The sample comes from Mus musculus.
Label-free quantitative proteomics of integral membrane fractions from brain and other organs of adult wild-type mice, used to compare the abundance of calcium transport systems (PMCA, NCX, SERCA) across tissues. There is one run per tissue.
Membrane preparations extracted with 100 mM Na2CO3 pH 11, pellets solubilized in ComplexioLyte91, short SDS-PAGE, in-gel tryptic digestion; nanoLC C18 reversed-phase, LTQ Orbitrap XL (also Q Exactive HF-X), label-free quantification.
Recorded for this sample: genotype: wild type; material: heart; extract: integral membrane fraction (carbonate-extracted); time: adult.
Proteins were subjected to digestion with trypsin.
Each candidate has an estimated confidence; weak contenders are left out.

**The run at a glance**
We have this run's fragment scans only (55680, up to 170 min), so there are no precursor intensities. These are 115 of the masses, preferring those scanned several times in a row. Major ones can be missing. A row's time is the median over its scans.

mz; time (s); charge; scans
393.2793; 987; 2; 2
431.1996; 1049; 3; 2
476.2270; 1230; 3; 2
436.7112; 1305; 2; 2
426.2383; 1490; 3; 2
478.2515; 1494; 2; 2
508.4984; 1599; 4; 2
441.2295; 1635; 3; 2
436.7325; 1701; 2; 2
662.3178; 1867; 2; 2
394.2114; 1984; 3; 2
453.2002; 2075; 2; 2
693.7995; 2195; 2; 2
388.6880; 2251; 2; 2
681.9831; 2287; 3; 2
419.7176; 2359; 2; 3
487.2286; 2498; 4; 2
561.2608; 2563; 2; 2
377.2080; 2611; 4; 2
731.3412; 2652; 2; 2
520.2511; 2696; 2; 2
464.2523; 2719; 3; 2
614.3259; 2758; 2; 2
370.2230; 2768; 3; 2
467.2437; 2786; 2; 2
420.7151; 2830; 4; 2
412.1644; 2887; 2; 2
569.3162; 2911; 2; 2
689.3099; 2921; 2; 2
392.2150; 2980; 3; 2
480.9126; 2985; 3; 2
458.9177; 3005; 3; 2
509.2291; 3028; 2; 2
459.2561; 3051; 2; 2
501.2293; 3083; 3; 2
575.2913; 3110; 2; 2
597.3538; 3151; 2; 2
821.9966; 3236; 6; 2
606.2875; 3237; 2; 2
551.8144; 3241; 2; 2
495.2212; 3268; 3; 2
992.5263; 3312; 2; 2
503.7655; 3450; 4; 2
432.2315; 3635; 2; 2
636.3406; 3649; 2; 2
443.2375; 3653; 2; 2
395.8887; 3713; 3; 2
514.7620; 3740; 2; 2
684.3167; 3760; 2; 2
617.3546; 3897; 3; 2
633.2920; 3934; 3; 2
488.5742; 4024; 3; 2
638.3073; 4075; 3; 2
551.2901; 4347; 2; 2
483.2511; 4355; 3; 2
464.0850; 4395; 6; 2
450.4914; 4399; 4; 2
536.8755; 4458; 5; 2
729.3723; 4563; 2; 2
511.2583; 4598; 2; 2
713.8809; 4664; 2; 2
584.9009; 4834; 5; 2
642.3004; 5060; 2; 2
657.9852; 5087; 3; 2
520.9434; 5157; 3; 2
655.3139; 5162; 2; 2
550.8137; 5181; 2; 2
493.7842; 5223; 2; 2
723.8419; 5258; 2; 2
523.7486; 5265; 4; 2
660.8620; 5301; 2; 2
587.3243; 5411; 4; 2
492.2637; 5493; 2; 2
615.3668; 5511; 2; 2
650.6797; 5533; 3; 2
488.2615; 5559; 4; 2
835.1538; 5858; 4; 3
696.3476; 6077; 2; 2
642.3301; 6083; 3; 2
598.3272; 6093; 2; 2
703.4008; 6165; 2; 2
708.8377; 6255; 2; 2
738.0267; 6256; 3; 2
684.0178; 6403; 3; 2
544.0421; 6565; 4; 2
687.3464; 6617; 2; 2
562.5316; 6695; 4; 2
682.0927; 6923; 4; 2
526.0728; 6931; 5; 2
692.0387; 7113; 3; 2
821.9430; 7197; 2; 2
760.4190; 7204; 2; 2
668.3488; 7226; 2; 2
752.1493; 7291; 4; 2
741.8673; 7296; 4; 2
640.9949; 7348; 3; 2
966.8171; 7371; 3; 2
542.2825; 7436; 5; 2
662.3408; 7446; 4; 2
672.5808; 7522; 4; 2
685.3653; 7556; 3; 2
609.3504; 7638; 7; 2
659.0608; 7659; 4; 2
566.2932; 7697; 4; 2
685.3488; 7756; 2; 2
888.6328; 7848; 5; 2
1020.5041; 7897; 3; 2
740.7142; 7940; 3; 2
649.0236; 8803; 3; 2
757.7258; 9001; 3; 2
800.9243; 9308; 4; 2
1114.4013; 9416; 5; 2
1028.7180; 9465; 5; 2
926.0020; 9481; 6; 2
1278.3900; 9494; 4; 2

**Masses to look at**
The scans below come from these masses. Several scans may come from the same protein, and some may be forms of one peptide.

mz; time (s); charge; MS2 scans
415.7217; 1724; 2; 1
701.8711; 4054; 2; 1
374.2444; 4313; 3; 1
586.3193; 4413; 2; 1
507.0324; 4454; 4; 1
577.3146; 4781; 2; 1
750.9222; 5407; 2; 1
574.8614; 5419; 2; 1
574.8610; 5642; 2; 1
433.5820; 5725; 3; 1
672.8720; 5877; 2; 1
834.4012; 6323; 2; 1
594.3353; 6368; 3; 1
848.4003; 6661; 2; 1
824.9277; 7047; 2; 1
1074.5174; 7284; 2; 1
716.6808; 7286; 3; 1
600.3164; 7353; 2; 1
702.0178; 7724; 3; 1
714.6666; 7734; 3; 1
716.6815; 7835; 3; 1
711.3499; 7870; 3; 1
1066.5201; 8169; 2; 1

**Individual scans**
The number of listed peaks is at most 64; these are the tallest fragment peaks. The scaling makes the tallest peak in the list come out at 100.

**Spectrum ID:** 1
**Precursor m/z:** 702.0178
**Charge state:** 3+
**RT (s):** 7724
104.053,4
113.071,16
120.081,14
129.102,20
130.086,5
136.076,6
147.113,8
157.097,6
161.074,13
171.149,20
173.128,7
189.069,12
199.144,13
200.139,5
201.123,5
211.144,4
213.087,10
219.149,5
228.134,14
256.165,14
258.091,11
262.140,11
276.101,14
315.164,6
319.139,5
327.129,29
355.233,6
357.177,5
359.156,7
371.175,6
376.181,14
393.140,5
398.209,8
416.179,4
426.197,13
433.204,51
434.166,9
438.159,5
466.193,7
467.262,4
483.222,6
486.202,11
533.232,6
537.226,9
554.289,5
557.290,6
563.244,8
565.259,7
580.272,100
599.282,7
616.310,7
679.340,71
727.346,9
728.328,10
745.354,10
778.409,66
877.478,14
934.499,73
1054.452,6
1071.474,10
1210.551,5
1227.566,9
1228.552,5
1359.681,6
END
Fragment annotation: 580.27 -> y5, 934.50 -> y9, 679.34 -> y6, 778.41 -> y7, 433.20 -> y4, 327.13 -> internal-PDN, 129.10 -> y1-H2O, 171.15 -> internal-VV-CO, 276.10 -> b3, 256.17 -> internal-VGV, 228.13 -> internal-LN, 120.08 -> imm. F, 376.18 -> y3, 877.48 -> y8, 426.20 -> internal-PDNV, 199.14 -> internal-VV, 161.07 -> a2, 189.07 -> b2, 262.14 -> y2, 258.09 -> b3-H2O, 486.20 -> b5-NH3, 745.35 -> b7, 1071.47 -> b10, 728.33 -> b7-NH3, 213.09 -> internal-PD, 727.35 -> b7-H2O, 1227.57 -> b12, 434.17 -> internal-FGND, 147.11 -> y1, 563.24 -> y5-NH3, 616.31 -> b6, 359.16 -> y3-NH3, 599.28 -> b6-NH3, 173.13 -> internal-SL-CO, 483.22 -> internal-PDNVG, 157.10 -> internal-VG, 315.16 -> internal-SLN, 1054.45 -> b10-NH3, 371.18 -> b4-H2O, 1359.68 -> y13, 355.23 -> internal-VGVV, 357.18 -> internal-NLE, 130.09 -> y1-NH3, 200.14 -> internal-LN-CO, 319.14 -> internal-FGN, 201.12 -> internal-SL, 416.18 -> y4-NH3, 104.05 -> imm. M
Suggested sequence: GMSLNLEPDNVGVVVFGNDK
Match confidence: 99%
Could also be: nothing close
From: ATP synthase F(1) complex subunit alpha, mitochondrial (Atp5f1a, Q03265)

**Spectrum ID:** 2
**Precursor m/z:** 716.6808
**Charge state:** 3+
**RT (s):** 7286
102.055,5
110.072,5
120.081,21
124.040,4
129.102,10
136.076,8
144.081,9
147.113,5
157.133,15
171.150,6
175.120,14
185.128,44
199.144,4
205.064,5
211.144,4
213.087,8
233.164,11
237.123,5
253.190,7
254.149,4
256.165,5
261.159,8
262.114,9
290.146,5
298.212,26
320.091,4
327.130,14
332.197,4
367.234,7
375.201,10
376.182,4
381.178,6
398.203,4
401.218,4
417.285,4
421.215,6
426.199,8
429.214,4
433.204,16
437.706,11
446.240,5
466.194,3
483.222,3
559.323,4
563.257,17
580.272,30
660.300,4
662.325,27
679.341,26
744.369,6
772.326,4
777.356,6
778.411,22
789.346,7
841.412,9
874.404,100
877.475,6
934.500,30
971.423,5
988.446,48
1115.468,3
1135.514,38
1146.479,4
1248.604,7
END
Against scan 1, this peptide measures about 43.99 Da heavier. Shared peaks include that scan's y1, y3, y4, y5, y6, y7, y8 and y9. Shifted by that mass: scan 1's b3 to 320.09, b6 to 660.30, b7 to 789.35, b10 to 1115.47.
Fragment annotation: 934.50 -> y9, 580.27 -> y5, 298.21 -> internal-VVV, 679.34 -> y6, 778.41 -> y7, 120.08 -> imm. F, 433.20 -> y4, 327.13 -> internal-PDN, 129.10 -> y1-H2O, 426.20 -> internal-PDNV, 789.35 -> b7, 877.48 -> y8, 147.11 -> y1, 102.06 -> imm. E, 256.17 -> internal-VGV, 205.06 -> b2, 320.09 -> b3, 660.30 -> b6, 376.18 -> y3, 483.22 -> b5-CH4SO, 1115.47 -> b10
Suggested sequence: GM(ox)S(fo)LNLEPDNVGVVVFGNDK
Match confidence: 80%
Could also be: (fo)-GM(ox)SLNLEPDNVGVVVFGNDK, 10%
The site of the modification is ambiguous.
From: ATP synthase F(1) complex subunit alpha, mitochondrial (Atp5f1a, Q03265)

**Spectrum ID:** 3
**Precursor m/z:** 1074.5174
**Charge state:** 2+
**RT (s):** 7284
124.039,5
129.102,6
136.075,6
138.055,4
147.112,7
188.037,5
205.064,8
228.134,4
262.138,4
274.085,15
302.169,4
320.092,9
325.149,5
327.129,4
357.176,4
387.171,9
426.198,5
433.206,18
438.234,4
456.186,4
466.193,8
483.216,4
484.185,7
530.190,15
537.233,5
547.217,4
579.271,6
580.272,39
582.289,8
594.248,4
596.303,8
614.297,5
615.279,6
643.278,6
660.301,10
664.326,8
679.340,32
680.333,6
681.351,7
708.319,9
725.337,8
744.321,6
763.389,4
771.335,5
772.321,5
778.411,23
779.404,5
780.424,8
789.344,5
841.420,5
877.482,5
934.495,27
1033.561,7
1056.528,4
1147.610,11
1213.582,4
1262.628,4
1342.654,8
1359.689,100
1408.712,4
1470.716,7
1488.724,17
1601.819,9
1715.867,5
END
Compared with scan 1, this peptide measures about 43.99 Da heavier. The peaks in common include scan 1's y2, y4, y5, y6, y7, y8, y9 and y13. Moved by the same mass: that scan's b3 to 320.09, b6 to 660.30, b7 to 789.34.
Fragment annotation: 1359.69 -> y13, 580.27 -> y5, 679.34 -> y6, 934.50 -> y9, 778.41 -> y7, 433.21 -> y4, 1488.72 -> y14, 530.19 -> b5-NH3, 1147.61 -> y11, 660.30 -> b6, 320.09 -> b3, 1601.82 -> y15, 205.06 -> b2, 582.29 -> internal-PDNVGV, 1342.65 -> y13-NH3, 596.30 -> b6-CH4SO, 1033.56 -> y10, 1470.72 -> y14-H2O, 147.11 -> y1, 129.10 -> y1-H2O, 643.28 -> b6-NH3, 789.34 -> b7, 1715.87 -> y16, 877.48 -> y8, 772.32 -> b7-NH3, 426.20 -> internal-PDNV, 771.34 -> b7-H2O, 228.13 -> internal-LN, 483.22 -> b5-CH4SO, 262.14 -> y2, 547.22 -> b5, 327.13 -> internal-PDN, 357.18 -> internal-NLE, 1262.63 -> y12
Suggested sequence: GM(ox)S(fo)LNLEPDNVGVVVFGNDK
Match confidence: 70%
Could also be: nothing close
From: ATP synthase F(1) complex subunit alpha, mitochondrial (Atp5f1a, Q03265), if the peptide is right

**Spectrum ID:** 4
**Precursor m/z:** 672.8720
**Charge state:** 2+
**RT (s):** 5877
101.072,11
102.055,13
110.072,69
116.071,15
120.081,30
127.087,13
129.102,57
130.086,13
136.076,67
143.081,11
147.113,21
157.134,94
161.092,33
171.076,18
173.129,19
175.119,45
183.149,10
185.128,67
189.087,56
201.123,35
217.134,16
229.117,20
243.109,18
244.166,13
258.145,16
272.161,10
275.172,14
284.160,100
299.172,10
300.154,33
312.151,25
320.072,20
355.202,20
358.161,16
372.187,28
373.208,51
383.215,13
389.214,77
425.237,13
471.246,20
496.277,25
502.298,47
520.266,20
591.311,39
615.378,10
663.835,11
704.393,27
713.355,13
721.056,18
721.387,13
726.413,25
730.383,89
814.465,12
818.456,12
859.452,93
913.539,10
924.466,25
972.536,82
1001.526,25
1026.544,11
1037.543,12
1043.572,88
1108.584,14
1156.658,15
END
Fragment annotation: 284.16 -> b3-H2O, 157.13 -> internal-IA-CO, 859.45 -> y7, 1043.57 -> y9, 972.54 -> y8, 389.21 -> y3, 185.13 -> internal-IA, 129.10 -> y1-H2O, 189.09 -> b2, 373.21 -> b4, 502.30 -> y4, 201.12 -> internal-SI, 161.09 -> a2, 300.15 -> internal-AID, 372.19 -> y3-NH3, 726.41 -> y6-H2O, 147.11 -> y1, 471.25 -> internal-IDT(fo)I, 355.20 -> b4-H2O, 229.12 -> internal-ID, 173.13 -> internal-SI-CO, 171.08 -> b2-H2O, 243.11 -> internal-NQ, 258.15 -> y2-NH3, 358.16 -> internal-IDT(fo), 1156.66 -> y10, 275.17 -> y2, 130.09 -> y1-NH3, 1026.54 -> y9-NH3, 101.07 -> imm. Q, 615.38 -> y5, 272.16 -> internal-SIA
Suggested sequence: TSIAIDT(fo)IINQK
Match confidence: 90%
Could also be: nothing close
From: ATP synthase F(1) complex subunit alpha, mitochondrial (Atp5f1a, Q03265)

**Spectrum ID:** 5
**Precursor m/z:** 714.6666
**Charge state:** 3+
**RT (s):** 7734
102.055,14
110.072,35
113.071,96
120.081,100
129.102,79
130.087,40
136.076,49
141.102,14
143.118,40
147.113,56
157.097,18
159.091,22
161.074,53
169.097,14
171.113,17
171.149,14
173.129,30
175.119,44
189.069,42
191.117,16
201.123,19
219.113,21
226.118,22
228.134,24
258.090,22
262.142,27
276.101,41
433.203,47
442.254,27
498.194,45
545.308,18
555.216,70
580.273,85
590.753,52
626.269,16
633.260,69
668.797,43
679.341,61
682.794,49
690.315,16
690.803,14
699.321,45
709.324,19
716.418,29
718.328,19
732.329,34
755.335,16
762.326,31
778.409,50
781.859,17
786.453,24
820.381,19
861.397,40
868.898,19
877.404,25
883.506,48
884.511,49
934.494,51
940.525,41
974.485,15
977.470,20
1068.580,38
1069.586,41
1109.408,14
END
Against scan 1, this peptide measures about 37.95 Da heavier. The peaks in common include that scan's b3, y1, y2, y4, y5, y6, y7 and y9.
Fragment annotation: 120.08 -> imm. F, 580.27 -> y5, 129.10 -> y1-H2O, 679.34 -> y6, 147.11 -> y1, 161.07 -> a2, 934.49 -> y9, 778.41 -> y7, 433.20 -> y4, 699.32 -> y13++, 189.07 -> b2, 276.10 -> b3, 130.09 -> y1-NH3, 262.14 -> y2, 877.40 -> y16++, 258.09 -> b3-H2O, 977.47 -> y18++, 820.38 -> y15++, 868.90 -> y16-NH3++, 690.32 -> y13-H2O++, 755.34 -> y14-NH3++, 690.80 -> y13-NH3++, 102.06 -> imm. E
Suggested sequence: GMSLNLEPDNVGVVVFGNDK + a calcium ion in place of two protons (+37.947 Da) (site open)
Match confidence: 90%
Could also be: nothing close
From: ATP synthase F(1) complex subunit alpha, mitochondrial (Atp5f1a, Q03265)

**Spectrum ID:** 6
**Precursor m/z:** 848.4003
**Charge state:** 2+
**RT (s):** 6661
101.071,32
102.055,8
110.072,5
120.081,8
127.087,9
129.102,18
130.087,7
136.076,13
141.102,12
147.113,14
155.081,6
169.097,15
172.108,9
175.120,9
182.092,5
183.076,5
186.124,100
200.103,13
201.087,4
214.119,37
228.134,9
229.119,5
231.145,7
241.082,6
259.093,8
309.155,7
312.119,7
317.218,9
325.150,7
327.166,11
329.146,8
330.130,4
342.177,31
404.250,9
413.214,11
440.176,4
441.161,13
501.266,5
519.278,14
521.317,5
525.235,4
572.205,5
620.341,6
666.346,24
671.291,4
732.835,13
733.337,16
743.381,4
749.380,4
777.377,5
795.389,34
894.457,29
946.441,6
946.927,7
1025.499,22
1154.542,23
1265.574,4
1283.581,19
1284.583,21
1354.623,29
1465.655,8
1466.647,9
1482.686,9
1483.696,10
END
Fragment annotation: 186.12 -> a2, 214.12 -> b2, 795.39 -> y7, 101.07 -> imm. Q, 342.18 -> b3, 894.46 -> y8, 1354.62 -> y12, 666.35 -> y6, 1154.54 -> y10, 1025.50 -> y9, 1284.58 -> y11 13C, 1283.58 -> y11, 129.10 -> y1-H2O, 733.34 -> y13-H2O++ 13C, 519.28 -> y5, 147.11 -> y1, 200.10 -> internal-QA, 732.84 -> y13-H2O++, 413.21 -> b4, 1483.70 -> y13 13C, 317.22 -> y3, 228.13 -> internal-VQ, 1466.65 -> y13-NH3 13C, 172.11 -> internal-QA-CO, 404.25 -> y4, 1482.69 -> y13, 102.06 -> imm. E, 120.08 -> imm. F, 329.15 -> internal-QAE, 1465.66 -> y13-NH3, 259.09 -> internal-EE, 130.09 -> y1-NH3, 312.12 -> internal-AEE-H2O, 325.15 -> b3-NH3, 241.08 -> internal-EE-H2O, 501.27 -> y5-H2O, 777.38 -> y7-H2O, 183.08 -> internal-AE-H2O, 229.12 -> internal-VE, 1265.57 -> y11-H2O, 330.13 -> internal-AEE, 525.24 -> b5-NH3, 201.09 -> internal-AE
Suggested sequence: NVQAEEMVEFS(fo)SGLK
Match confidence: 85%
Could also be: nothing close
From: ATP synthase F(1) complex subunit alpha, mitochondrial (Atp5f1a, Q03265)

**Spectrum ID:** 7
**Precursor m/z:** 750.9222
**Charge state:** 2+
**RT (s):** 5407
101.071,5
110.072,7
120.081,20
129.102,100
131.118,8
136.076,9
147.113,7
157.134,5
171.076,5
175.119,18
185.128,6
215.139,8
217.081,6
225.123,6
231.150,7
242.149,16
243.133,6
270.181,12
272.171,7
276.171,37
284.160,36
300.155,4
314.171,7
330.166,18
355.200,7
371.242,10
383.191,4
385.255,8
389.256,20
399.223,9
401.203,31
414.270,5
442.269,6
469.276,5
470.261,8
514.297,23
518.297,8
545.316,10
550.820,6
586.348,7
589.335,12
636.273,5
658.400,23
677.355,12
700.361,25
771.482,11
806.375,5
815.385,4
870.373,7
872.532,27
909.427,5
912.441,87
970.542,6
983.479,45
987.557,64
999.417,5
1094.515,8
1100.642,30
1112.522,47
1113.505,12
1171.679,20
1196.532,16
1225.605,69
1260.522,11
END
Fragment annotation: 987.56 -> y8, 401.20 -> b4, 1100.64 -> y9, 872.53 -> y7, 658.40 -> y5, 1171.68 -> y10, 330.17 -> b3, 175.12 -> y1, 771.48 -> y6, 545.32 -> y4, 586.35 -> y10++, 217.08 -> b2, 550.82 -> y9++, 442.27 -> internal-TIIN, 101.07 -> imm. Q, 469.28 -> internal-IINQ, 383.19 -> b4-H2O, 300.16 -> internal-S(fo)IA
Suggested sequence: TS(fo)IAIDTIINQKR
Match confidence: 45%
Could also be: T(fo)SIAIDTIINQKR, 25%; (fo)-TSIAIDTIINQKR, 20%
The site of the modification is ambiguous.
From: ATP synthase F(1) complex subunit alpha, mitochondrial (Atp5f1a, Q03265)

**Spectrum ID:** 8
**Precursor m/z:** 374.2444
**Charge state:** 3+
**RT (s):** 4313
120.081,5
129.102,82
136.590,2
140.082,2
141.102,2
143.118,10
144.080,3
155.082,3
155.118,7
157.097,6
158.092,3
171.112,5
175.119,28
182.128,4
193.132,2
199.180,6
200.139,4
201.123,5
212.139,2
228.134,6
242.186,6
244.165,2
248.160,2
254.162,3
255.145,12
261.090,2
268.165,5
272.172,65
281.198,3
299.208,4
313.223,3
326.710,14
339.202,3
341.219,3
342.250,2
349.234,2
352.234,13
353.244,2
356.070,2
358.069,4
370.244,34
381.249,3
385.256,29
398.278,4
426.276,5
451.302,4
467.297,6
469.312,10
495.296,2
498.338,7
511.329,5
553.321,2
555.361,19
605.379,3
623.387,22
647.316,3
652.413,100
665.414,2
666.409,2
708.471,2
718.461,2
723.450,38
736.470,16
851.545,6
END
Fragment annotation: 652.41 -> y6, 129.10 -> a2, 272.17 -> y2, 723.45 -> y7, 370.24 -> internal-GLKA, 385.26 -> y3, 175.12 -> y1, 623.39 -> b7, 555.36 -> y5, 736.47 -> b8, 326.71 -> y6++, 255.15 -> y2-NH3, 143.12 -> internal-GL-CO, 469.31 -> b5, 498.34 -> y4, 242.19 -> a3, 851.55 -> y8, 157.10 -> b2, 426.28 -> y8++, 268.17 -> internal-PGI, 511.33 -> y10++, 171.11 -> internal-GL, 299.21 -> internal-GLK, 200.14 -> internal-KA, 451.30 -> b5-H2O, 398.28 -> b4, 313.22 -> internal-LKA, 605.38 -> b7-H2O, 339.20 -> internal-APGI, 254.16 -> y2-H2O, 158.09 -> y1-NH3, 341.22 -> y10+++, 381.25 -> b4-NH3, 155.08 -> internal-PG, 708.47 -> a8, 136.59 -> y2++, 718.46 -> b8-H2O, 193.13 -> y3++
Suggested sequence: VGLKAPGIIPR
Match confidence: 99%
Could also be: nothing close
From: ATP synthase F(1) complex subunit alpha, mitochondrial (Atp5f1a, Q03265)

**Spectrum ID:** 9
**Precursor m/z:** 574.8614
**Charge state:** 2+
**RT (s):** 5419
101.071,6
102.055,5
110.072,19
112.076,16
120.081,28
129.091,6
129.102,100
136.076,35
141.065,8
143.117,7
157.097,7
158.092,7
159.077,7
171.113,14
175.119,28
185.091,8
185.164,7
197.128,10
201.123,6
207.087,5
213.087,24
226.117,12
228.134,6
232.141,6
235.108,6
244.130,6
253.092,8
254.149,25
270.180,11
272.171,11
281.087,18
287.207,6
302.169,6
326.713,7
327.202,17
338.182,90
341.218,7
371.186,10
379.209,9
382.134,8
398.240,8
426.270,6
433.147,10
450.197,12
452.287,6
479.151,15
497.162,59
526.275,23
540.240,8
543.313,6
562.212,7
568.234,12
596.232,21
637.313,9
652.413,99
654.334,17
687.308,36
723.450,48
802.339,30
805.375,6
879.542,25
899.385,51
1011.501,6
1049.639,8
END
Compared with scan 8, this peptide measures about 28.00 Da heavier. Shared peaks include scan 8's b2, y1, y2, y6, y6++ and y7. Moved by the same mass: scan 8's b4 to 426.27, y8 to 879.54.
Fragment annotation: 129.10 -> a2, 652.41 -> y6, 723.45 -> y7, 175.12 -> y1, 879.54 -> y8, 327.20 -> internal-GLK(fo), 226.12 -> internal-APG, 270.18 -> b3, 272.17 -> y2, 398.24 -> internal-GLK(fo)A, 1049.64 -> y10, 157.10 -> b2, 341.22 -> internal-LK(fo)A, 326.71 -> y6++, 158.09 -> y1-NH3, 426.27 -> b4
Suggested sequence: VGLK(fo)APGIIPR
Match confidence: 90%
Could also be: nothing close
From: ATP synthase F(1) complex subunit alpha, mitochondrial (Atp5f1a, Q03265)

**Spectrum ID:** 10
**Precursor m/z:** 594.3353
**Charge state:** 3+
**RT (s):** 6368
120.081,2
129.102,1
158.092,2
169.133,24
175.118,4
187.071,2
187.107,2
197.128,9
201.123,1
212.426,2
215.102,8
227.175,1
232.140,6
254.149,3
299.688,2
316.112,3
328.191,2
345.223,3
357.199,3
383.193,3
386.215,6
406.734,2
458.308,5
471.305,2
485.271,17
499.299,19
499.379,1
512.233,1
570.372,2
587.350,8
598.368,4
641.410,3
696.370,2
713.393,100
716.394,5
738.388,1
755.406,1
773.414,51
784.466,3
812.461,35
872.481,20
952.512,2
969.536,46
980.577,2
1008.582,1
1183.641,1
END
Fragment annotation: 713.39 -> b7, 773.41 -> y7, 969.54 -> y9, 812.46 -> b8, 169.13 -> internal-VP-CO, 872.48 -> y8, 499.30 -> b5, 485.27 -> y9++, 197.13 -> internal-VP, 587.35 -> y5, 215.10 -> internal-VD, 232.14 -> y2, 386.22 -> b4, 458.31 -> y4, 716.39 -> y6, 598.37 -> b6, 175.12 -> y1, 345.22 -> y3, 383.19 -> internal-PVGE, 784.47 -> a8, 357.20 -> b7++, 316.11 -> internal-GEE, 254.15 -> internal-PVG, 696.37 -> b7-NH3, 187.07 -> internal-GE, 187.11 -> internal-VD-CO, 406.73 -> b8++, 570.37 -> a6, 471.31 -> a5, 299.69 -> b6++, 952.51 -> y9-NH3, 158.09 -> b3++, 1183.64 -> y11, 755.41 -> y7-H2O, 512.23 -> internal-PVGEE, 1008.58 -> b10, 227.18 -> internal-LL
Suggested sequence: RTGAIVDVPVGEELLGR
Match confidence: 99%
Could also be: nothing close
From: ATP synthase F(1) complex subunit alpha, mitochondrial (Atp5f1a, Q03265)

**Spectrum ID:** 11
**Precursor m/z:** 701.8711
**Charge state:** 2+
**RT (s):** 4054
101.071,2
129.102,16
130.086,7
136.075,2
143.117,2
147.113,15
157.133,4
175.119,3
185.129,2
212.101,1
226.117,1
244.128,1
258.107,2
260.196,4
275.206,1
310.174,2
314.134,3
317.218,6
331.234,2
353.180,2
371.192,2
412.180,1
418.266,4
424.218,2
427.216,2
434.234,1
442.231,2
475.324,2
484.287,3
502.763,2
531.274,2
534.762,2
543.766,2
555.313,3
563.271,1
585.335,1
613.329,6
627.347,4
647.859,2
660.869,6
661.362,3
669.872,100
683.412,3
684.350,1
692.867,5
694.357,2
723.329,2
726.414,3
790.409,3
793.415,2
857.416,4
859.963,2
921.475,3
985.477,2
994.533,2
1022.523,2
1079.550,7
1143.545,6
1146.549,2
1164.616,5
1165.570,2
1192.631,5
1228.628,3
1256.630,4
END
Fragment annotation: 669.87 -> parent-CH4SO++, 129.10 -> y1-H2O, 147.11 -> y1, 130.09 -> y1-NH3, 1079.55 -> b10-CH4SO, 1143.55 -> b10, 613.33 -> b5, 317.22 -> y3, 1192.63 -> b11-CH4SO, 692.87 -> parent-H2O++, 1256.63 -> b11, 418.27 -> y4, 260.20 -> y2, 857.42 -> b7, 921.48 -> b8-CH4SO, 1228.63 -> a11, 726.41 -> y7-CH4SO, 484.29 -> b4, 790.41 -> y7, 793.42 -> b7-CH4SO, 985.48 -> b8, 534.76 -> b9-H2O++, 101.07 -> imm. Q, 1022.52 -> b9-CH4SO, 310.17 -> b3-H2O, 543.77 -> b9++, 585.34 -> a5, 563.27 -> b10-H2O++
Suggested sequence: (fo)-ISVREPM(ox)QTGIK
Match confidence: 60%
Could also be: IS(fo)VREPM(ox)QTGIK, 25%
The site of the modification is ambiguous.
From: ATP synthase F(1) complex subunit alpha, mitochondrial (Atp5f1a, Q03265), if the peptide is right

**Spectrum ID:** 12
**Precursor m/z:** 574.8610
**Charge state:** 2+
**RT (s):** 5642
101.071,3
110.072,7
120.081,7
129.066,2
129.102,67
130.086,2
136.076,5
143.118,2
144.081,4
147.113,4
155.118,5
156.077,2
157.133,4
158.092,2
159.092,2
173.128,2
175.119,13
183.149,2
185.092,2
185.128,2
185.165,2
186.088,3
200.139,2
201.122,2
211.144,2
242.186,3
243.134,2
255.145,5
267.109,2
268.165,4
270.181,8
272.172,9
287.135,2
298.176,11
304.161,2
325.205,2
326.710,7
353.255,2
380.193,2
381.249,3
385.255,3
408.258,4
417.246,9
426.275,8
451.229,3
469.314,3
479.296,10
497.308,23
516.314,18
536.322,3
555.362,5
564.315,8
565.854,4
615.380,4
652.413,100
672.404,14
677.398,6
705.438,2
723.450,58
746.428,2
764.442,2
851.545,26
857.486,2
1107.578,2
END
The same precursor as scan 9, but 4 min later. A modification may sit on another residue here, which would move the fragments between the two sites. Shared peaks include that scan's b4, y1, y2, y6, y6++ and y7.
Fragment annotation: 652.41 -> y6, 723.45 -> y7, 851.55 -> y8, 497.31 -> b5, 175.12 -> y1, 298.18 -> b3, 479.30 -> b5-H2O, 272.17 -> y2, 270.18 -> a3, 426.28 -> b4, 326.71 -> y6++, 555.36 -> y5, 255.15 -> y2-NH3, 565.85 -> parent-H2O++, 268.17 -> internal-PGI, 408.26 -> b4-H2O, 385.26 -> y3, 242.19 -> internal-LK, 469.31 -> a5, 381.25 -> internal-PGII, 183.15 -> internal-IP-CO, 158.09 -> y1-NH3, 200.14 -> internal-KA, 211.14 -> internal-IP, 185.09 -> b2
Suggested sequence: (fo)-VGLKAPGIIPR
Match confidence: 90%
Could also be: nothing close
From: ATP synthase F(1) complex subunit alpha, mitochondrial (Atp5f1a, Q03265)

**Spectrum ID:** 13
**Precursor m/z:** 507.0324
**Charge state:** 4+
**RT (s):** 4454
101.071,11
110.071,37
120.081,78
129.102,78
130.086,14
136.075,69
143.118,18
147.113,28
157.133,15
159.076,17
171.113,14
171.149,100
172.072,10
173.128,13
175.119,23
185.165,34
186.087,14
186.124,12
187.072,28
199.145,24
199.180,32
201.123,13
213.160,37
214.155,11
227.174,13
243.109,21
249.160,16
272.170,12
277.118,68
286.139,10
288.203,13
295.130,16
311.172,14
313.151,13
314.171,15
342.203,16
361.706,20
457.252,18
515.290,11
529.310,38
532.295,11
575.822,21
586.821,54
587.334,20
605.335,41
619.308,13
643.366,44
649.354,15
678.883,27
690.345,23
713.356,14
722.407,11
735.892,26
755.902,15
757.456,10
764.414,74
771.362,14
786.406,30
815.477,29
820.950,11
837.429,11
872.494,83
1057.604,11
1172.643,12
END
Fragment annotation: 171.15 -> a2, 872.49 -> y8, 764.41 -> y15++, 586.82 -> y11++, 643.37 -> y12++, 605.34 -> y5, 529.31 -> y10++, 815.48 -> y7, 678.88 -> y13++, 735.89 -> y14++, 199.15 -> b2, 175.12 -> y1, 243.11 -> internal-GNA, 587.33 -> y5-H2O, 314.17 -> b3, 755.90 -> y15-NH3++, 1172.64 -> y11, 1057.60 -> y10, 820.95 -> y16++, 286.14 -> internal-VDA
Suggested sequence: VVDALGNAIDGKGPIGSK(cam)TR
Match confidence: 70%
Could also be: nothing close
From: ATP synthase F(1) complex subunit alpha, mitochondrial (Atp5f1a, Q03265), if the peptide is right

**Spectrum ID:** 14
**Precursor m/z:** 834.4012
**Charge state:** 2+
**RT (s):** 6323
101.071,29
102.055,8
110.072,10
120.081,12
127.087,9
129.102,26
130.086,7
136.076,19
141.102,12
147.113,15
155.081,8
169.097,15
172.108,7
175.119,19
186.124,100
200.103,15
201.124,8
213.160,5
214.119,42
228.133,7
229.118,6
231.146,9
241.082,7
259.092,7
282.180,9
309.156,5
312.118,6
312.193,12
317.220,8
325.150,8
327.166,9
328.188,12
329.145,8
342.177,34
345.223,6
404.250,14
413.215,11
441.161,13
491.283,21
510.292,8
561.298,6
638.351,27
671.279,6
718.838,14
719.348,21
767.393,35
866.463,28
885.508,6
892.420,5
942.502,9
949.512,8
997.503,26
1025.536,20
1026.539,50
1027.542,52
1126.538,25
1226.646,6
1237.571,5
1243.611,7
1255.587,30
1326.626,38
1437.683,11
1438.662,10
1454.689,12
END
Relative to scan 6, this peptide measures about 28.00 Da lighter. The peaks in common include scan 6's b2, b3, b4, y1, y3 and y4. Shifted by that mass: scan 6's y5 to 491.28, y6 to 638.35, y7 to 767.39, y8 to 866.46, y9 to 997.50.
Fragment annotation: 186.12 -> a2, 214.12 -> b2, 1326.63 -> y12, 767.39 -> y7, 342.18 -> b3, 1255.59 -> y11, 101.07 -> imm. Q, 866.46 -> y8, 638.35 -> y6, 997.50 -> y9, 129.10 -> y1-H2O, 1126.54 -> y10, 491.28 -> y5, 200.10 -> internal-QA, 147.11 -> y1, 404.25 -> y4, 718.84 -> y13-H2O++, 120.08 -> imm. F, 1454.69 -> y13, 413.22 -> b4, 317.22 -> y3, 201.12 -> internal-VE-CO, 102.06 -> imm. E, 325.15 -> b3-NH3, 329.15 -> internal-QAE, 259.09 -> internal-EE, 241.08 -> internal-EE-H2O, 130.09 -> y1-NH3, 228.13 -> internal-VQ, 172.11 -> internal-QA-CO, 229.12 -> internal-VE, 1237.57 -> y11-H2O
Suggested sequence: NVQAEEMVEFSSGLK
Match confidence: 99%
Could also be: nothing close
From: ATP synthase F(1) complex subunit alpha, mitochondrial (Atp5f1a, Q03265)

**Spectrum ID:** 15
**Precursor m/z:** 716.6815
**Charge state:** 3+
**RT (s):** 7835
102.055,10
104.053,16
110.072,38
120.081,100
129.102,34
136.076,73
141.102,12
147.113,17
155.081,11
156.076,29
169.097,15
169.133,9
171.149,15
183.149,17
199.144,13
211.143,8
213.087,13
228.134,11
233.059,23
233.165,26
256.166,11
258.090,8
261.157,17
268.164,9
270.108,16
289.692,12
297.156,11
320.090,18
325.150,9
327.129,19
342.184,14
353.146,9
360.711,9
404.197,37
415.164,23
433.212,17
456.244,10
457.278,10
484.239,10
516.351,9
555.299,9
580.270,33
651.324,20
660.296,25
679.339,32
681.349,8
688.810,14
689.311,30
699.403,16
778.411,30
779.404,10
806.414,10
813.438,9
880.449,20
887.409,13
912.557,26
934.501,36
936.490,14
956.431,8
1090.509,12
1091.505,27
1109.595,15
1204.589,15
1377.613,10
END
Fragment annotation: 120.08 -> imm. F, 934.50 -> y9, 129.10 -> y1-H2O, 580.27 -> y5, 679.34 -> y6, 778.41 -> y7, 660.30 -> b6, 233.06 -> b2, 415.16 -> b4-H2O, 327.13 -> internal-PDN, 320.09 -> b3, 147.11 -> y1, 104.05 -> imm. M, 256.17 -> internal-VGV, 102.06 -> imm. E
Suggested sequence: (fo)-GM(ox)SLNLEPDNVGVVVFGNDK
Match confidence: 40%
Could also be: nothing close
From: ATP synthase F(1) complex subunit alpha, mitochondrial (Atp5f1a, Q03265), if the peptide is right

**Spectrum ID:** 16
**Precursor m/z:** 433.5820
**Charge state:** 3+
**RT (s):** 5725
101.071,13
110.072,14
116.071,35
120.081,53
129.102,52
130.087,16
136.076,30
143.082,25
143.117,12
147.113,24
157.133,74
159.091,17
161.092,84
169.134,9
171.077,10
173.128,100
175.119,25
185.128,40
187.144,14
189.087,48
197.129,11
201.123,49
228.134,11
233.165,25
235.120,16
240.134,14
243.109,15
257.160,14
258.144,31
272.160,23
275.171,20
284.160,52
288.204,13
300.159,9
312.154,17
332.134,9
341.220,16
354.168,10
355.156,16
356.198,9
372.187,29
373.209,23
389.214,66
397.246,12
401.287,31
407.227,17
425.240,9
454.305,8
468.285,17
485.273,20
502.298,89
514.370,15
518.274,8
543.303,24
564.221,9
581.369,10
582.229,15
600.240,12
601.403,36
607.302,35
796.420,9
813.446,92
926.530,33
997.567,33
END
Compared with scan 4, the neutral mass is about 46.01 Da lighter. Recurring here: scan 4's b2, b4, y1, y2, y3 and y4. Moved by the same mass: scan 4's y7 to 813.45, y8 to 926.53, y9 to 997.57.
Fragment annotation: 173.13 -> internal-SI-CO, 813.45 -> y7, 502.30 -> y4, 161.09 -> a2, 157.13 -> internal-IA-CO, 389.21 -> y3, 284.16 -> b3-H2O, 129.10 -> y1-H2O, 201.12 -> internal-SI, 189.09 -> b2, 185.13 -> internal-IA, 926.53 -> y8, 997.57 -> y9, 258.14 -> y2-NH3, 372.19 -> y3-NH3, 147.11 -> y1, 272.16 -> internal-SIA, 373.21 -> b4, 485.27 -> y4-NH3, 275.17 -> y2, 468.29 -> b5-H2O, 407.23 -> y7++, 312.15 -> internal-ID(-h2o)T, 341.22 -> internal-IIN, 130.09 -> y1-NH3, 243.11 -> internal-NQ, 257.16 -> y2-H2O, 101.07 -> imm. Q, 228.13 -> internal-IN, 171.08 -> b2-H2O, 425.24 -> internal-ID(-h2o)TI, 796.42 -> y7-NH3
Suggested sequence: TSIAID(-h2o)TIINQK
Match confidence: 65%
Could also be: TSIAIDT(-h2o)IINQK, 25%
The site of the modification is ambiguous.
From: ATP synthase F(1) complex subunit alpha, mitochondrial (Atp5f1a, Q03265)

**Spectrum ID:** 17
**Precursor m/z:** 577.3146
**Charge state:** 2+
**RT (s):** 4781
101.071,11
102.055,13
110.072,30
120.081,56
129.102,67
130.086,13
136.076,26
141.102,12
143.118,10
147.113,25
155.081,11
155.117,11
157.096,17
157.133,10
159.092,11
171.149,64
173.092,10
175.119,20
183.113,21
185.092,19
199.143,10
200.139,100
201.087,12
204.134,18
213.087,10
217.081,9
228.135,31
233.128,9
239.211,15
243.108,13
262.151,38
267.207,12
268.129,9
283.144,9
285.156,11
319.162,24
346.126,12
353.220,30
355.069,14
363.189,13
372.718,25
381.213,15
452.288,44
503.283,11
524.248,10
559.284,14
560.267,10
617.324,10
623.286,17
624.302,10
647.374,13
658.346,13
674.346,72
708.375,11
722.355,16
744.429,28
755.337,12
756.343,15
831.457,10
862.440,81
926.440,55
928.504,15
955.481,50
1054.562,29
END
Fragment annotation: 674.35 -> y7, 129.10 -> y1-H2O, 171.15 -> a2, 955.48 -> y10, 1054.56 -> y11, 147.11 -> y1, 319.16 -> y3, 204.13 -> y2, 381.21 -> internal-VD(-h2o)AL, 130.09 -> y1-NH3, 243.11 -> internal-GNA, 285.16 -> internal-LGN, 503.28 -> y5, 199.14 -> b2, 617.32 -> y6, 268.13 -> internal-VD(-h2o)A
Suggested sequence: VVD(-h2o)ALGNAIDGK
Match confidence: 85%
Could also be: nothing close
From: ATP synthase F(1) complex subunit alpha, mitochondrial (Atp5f1a, Q03265)

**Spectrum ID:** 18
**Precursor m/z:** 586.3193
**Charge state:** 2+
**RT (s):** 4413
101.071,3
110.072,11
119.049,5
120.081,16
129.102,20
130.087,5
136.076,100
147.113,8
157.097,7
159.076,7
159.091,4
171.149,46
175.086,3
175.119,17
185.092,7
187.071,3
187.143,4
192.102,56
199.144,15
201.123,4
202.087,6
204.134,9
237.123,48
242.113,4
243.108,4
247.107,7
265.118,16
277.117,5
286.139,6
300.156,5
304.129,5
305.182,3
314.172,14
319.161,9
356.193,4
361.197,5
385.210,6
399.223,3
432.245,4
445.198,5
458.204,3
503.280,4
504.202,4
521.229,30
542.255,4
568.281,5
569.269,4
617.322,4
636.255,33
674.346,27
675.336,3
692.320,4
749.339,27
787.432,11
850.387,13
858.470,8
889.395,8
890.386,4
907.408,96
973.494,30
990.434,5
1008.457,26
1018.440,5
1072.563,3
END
Relative to scan 17, this peptide measures about 18.01 Da heavier. The peaks in common include that scan's b2, y1, y2, y3, y5, y6 and y7. Moved by the same mass: that scan's y10 to 973.49, y11 to 1072.56.
Fragment annotation: 171.15 -> a2, 973.49 -> y10, 674.35 -> y7, 129.10 -> y1-H2O, 199.14 -> b2, 314.17 -> b3, 787.43 -> y8, 204.13 -> y2, 319.16 -> y3, 147.11 -> y1, 858.47 -> y9, 385.21 -> b4, 286.14 -> internal-VDA, 300.16 -> internal-DAL, 130.09 -> y1-NH3, 432.25 -> y4, 617.32 -> y6, 243.11 -> internal-GNA, 503.28 -> y5, 356.19 -> internal-ALGN, 399.22 -> internal-VDAL, 1072.56 -> y11
Suggested sequence: VVDALGNAIDGK
Match confidence: 99%
Could also be: nothing close
From: ATP synthase F(1) complex subunit alpha, mitochondrial (Atp5f1a, Q03265)

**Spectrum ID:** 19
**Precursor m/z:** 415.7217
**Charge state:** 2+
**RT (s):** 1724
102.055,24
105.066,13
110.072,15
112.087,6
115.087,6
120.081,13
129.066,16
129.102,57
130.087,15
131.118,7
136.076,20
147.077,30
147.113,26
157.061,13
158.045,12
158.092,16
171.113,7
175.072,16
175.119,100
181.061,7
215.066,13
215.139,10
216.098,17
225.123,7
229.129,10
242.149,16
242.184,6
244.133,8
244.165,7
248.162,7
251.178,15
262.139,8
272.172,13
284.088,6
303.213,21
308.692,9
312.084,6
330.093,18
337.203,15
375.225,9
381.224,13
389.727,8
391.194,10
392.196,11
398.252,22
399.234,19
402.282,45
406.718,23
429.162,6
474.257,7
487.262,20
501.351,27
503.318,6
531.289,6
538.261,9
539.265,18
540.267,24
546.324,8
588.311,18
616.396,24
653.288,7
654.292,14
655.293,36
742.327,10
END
Fragment annotation: 175.12 -> y1, 402.28 -> y3, 501.35 -> y4, 102.06 -> imm. E, 406.72 -> parent-H2O++, 303.21 -> y2, 330.09 -> b3, 158.09 -> y1-NH3, 337.20 -> y6++, 251.18 -> y4++, 215.07 -> b2, 158.05 -> b1, 308.69 -> y5++, 112.09 -> imm. R-NH3, 429.16 -> b4, 312.08 -> b3-H2O
Suggested sequence: (fo)-EGDVVKR
Match confidence: 90%
Could also be: nothing close
From: ATP synthase F(1) complex subunit alpha, mitochondrial (Atp5f1a, Q03265)

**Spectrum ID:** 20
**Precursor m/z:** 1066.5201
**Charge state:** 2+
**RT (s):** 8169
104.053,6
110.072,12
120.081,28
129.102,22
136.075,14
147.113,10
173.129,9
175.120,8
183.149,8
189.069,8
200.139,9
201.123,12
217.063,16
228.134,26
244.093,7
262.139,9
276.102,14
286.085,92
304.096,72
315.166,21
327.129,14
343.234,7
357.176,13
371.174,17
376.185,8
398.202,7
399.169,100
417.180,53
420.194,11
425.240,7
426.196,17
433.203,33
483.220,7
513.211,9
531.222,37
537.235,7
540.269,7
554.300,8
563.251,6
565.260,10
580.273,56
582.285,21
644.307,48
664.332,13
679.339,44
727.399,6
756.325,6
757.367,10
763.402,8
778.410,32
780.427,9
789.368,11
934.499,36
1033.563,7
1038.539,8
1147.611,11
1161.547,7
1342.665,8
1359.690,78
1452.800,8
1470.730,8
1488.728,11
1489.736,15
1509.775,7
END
Relative to scan 1, the neutral mass is about 27.99 Da heavier. Recurring here: that scan's y2, y3, y4, y5, y6, y7, y9 and y13. Moved by the same mass: that scan's b2 to 217.06, b3 to 304.10, b6 to 644.31.
Fragment annotation: 399.17 -> b4-H2O, 286.09 -> b3-H2O, 1359.69 -> y13, 304.10 -> b3, 580.27 -> y5, 417.18 -> b4, 644.31 -> b6, 679.34 -> y6, 531.22 -> b5, 934.50 -> y9, 433.20 -> y4, 778.41 -> y7, 120.08 -> imm. F, 228.13 -> internal-LN, 129.10 -> y1-H2O, 582.29 -> internal-PDNVGV, 315.17 -> internal-SLN, 426.20 -> internal-PDNV, 217.06 -> b2, 1489.74 -> y14 13C, 276.10 -> a3, 327.13 -> internal-PDN, 357.18 -> internal-NLE, 201.12 -> internal-SL, 1488.73 -> y14, 1147.61 -> y11, 147.11 -> y1, 513.21 -> b5-H2O, 200.14 -> internal-LN-CO, 262.14 -> y2, 173.13 -> internal-SL-CO, 1342.67 -> y13-NH3, 189.07 -> a2, 376.19 -> y3, 1470.73 -> y14-H2O, 483.22 -> internal-PDNVG, 1033.56 -> y10, 563.25 -> y5-NH3, 756.33 -> b7-NH3, 104.05 -> imm. M
Suggested sequence: (fo)-GMSLNLEPDNVGVVVFGNDK
Match confidence: 90%
Could also be: nothing close
From: ATP synthase F(1) complex subunit alpha, mitochondrial (Atp5f1a, Q03265)

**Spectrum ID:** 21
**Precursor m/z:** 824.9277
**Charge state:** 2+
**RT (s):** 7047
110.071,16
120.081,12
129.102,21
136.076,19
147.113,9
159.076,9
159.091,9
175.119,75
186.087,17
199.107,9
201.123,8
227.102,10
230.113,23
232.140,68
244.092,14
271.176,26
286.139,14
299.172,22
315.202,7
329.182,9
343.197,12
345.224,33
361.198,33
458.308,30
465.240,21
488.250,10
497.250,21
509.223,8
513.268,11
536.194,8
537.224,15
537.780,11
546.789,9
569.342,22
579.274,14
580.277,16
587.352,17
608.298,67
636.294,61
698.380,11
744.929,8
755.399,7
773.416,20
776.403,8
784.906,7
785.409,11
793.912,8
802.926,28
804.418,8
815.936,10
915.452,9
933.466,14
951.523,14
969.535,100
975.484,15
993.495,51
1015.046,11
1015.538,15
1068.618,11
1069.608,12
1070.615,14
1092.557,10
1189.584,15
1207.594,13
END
Fragment annotation: no assignments
Suggested sequence: unknown

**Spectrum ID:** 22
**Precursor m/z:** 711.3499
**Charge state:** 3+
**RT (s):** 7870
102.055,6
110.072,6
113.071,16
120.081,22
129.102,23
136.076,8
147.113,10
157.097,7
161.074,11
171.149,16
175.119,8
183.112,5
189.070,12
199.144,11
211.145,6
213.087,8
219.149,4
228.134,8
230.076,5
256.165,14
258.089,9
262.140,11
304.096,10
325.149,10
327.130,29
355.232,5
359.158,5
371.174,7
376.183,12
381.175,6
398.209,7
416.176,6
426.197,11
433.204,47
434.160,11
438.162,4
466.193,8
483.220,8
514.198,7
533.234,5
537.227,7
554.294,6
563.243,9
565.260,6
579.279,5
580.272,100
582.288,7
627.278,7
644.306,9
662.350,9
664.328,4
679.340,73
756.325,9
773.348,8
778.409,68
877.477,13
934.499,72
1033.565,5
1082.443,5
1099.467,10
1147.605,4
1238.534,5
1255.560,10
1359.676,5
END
Same neutral mass as scan 20, at another charge, but 5 min earlier. A modification may sit on another residue here, which would move the fragments between the two sites. The peaks in common include that scan's y3, y4, y5, y6, y7, y9, y10 and y11.
Fragment annotation: 580.27 -> y5, 679.34 -> y6, 934.50 -> y9, 778.41 -> y7, 433.20 -> y4, 327.13 -> internal-PDN, 129.10 -> y1-H2O, 120.08 -> imm. F, 171.15 -> internal-VV-CO, 256.17 -> internal-VGV, 877.48 -> y8, 189.07 -> b2, 376.18 -> y3, 426.20 -> internal-PDNV, 262.14 -> y2, 161.07 -> a2, 199.14 -> internal-VV, 1099.47 -> b10, 304.10 -> b3, 147.11 -> y1, 1255.56 -> b12, 644.31 -> b6, 756.33 -> b7-NH3, 563.24 -> y5-NH3, 213.09 -> internal-PD, 483.22 -> internal-PDNVG, 773.35 -> b7, 228.13 -> internal-LN, 157.10 -> internal-VG, 514.20 -> b5-NH3, 627.28 -> b6-NH3, 582.29 -> internal-PDNVGV, 416.18 -> y4-NH3, 102.06 -> imm. E, 355.23 -> internal-VGVV, 1238.53 -> b12-NH3, 230.08 -> internal-DN, 1033.57 -> y10, 359.16 -> y3-NH3, 1082.44 -> b10-NH3, 1147.61 -> y11
Suggested sequence: GMS(fo)LNLEPDNVGVVVFGNDK
Match confidence: 75%
Could also be: nothing close
From: ATP synthase F(1) complex subunit alpha, mitochondrial (Atp5f1a, Q03265), if the peptide is right

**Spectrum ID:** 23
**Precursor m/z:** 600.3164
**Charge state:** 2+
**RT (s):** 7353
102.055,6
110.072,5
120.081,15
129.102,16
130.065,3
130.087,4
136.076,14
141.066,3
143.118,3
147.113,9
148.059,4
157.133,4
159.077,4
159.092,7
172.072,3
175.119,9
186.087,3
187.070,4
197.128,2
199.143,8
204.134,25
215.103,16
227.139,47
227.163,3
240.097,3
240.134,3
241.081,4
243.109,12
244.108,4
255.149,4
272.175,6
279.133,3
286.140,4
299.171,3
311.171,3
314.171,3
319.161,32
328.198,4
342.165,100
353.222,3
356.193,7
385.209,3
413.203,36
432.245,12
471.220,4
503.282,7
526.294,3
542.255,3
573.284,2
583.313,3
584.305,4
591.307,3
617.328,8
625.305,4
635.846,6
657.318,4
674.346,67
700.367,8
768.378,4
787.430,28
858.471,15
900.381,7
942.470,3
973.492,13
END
Relative to scan 18, this peptide measures about 27.99 Da heavier. Recurring here: scan 18's y3, y4, y5, y6, y7, y8, y9 and y10. Moved by the same mass: scan 18's b2 to 227.14, b3 to 342.17, b4 to 413.20.
Fragment annotation: 342.17 -> b3, 674.35 -> y7, 227.14 -> b2, 413.20 -> b4, 319.16 -> y3, 787.43 -> y8, 204.13 -> y2, 129.10 -> y1-H2O, 215.10 -> internal-VD, 858.47 -> y9, 973.49 -> y10, 432.25 -> y4, 243.11 -> internal-GNA, 147.11 -> y1, 199.14 -> a2, 617.33 -> y6, 356.19 -> internal-ALGN, 503.28 -> y5, 187.07 -> internal-DA, 159.08 -> internal-DA-CO, 130.09 -> y1-NH3, 657.32 -> y7-NH3, 286.14 -> internal-VDA, 385.21 -> y8-H2O++, 186.09 -> internal-NA, 172.07 -> internal-GN, 583.31 -> b6, 299.17 -> internal-NAI, 314.17 -> a3, 591.31 -> parent-H2O++
Suggested sequence: (fo)-VVDALGNAIDGK
Match confidence: 90%
Could also be: nothing close
From: ATP synthase F(1) complex subunit alpha, mitochondrial (Atp5f1a, Q03265)

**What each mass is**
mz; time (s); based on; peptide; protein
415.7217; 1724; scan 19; (fo)-EGDVVKR; Atp5f1a
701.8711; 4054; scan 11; (fo)-ISVREPM(ox)QTGIK (uncertain); Atp5f1a, if the peptide is right
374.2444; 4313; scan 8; VGLKAPGIIPR; Atp5f1a
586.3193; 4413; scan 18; VVDALGNAIDGK; Atp5f1a
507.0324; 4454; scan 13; VVDALGNAIDGKGPIGSK(cam)TR (uncertain); Atp5f1a, if the peptide is right
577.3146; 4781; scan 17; VVD(-h2o)ALGNAIDGK; Atp5f1a
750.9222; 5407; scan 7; TS(fo)IAIDTIINQKR (site uncertain); Atp5f1a
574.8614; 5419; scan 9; VGLK(fo)APGIIPR; Atp5f1a
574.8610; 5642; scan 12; (fo)-VGLKAPGIIPR; Atp5f1a
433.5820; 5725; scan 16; TSIAID(-h2o)TIINQK (site uncertain); Atp5f1a
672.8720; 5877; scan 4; TSIAIDT(fo)IINQK; Atp5f1a
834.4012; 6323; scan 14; NVQAEEMVEFSSGLK; Atp5f1a
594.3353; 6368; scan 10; RTGAIVDVPVGEELLGR; Atp5f1a
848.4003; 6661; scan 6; NVQAEEMVEFS(fo)SGLK; Atp5f1a
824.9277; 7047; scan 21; not assigned; -
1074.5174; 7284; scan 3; GM(ox)S(fo)LNLEPDNVGVVVFGNDK (uncertain); Atp5f1a, if the peptide is right
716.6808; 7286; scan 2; GM(ox)S(fo)LNLEPDNVGVVVFGNDK (site uncertain); Atp5f1a
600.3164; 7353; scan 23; (fo)-VVDALGNAIDGK; Atp5f1a
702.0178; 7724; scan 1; GMSLNLEPDNVGVVVFGNDK; Atp5f1a
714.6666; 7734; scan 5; GMSLNLEPDNVGVVVFGNDK, carrying a calcium ion in place of two protons (+37.947 Da) at an undetermined site; Atp5f1a
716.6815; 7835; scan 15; (fo)-GM(ox)SLNLEPDNVGVVVFGNDK (only a guess); Atp5f1a, if the peptide is right
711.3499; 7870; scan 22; GMS(fo)LNLEPDNVGVVVFGNDK (uncertain); Atp5f1a, if the peptide is right
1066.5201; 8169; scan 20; (fo)-GMSLNLEPDNVGVVVFGNDK; Atp5f1a

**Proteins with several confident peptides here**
- Scans 1, 2, 4, 5, 6, 7, 8, 9, 10, 12, 14, 16, 17, 18, 19, 20 and 23: 8 peptides of ATP synthase F(1) complex subunit alpha, mitochondrial (Atp5f1a, Q03265). These scans cover residues 89-123, 127-161, 172-182 and 219-231 of its 553 residues. Scans 3, 11, 13, 15 and 22 may belong here too.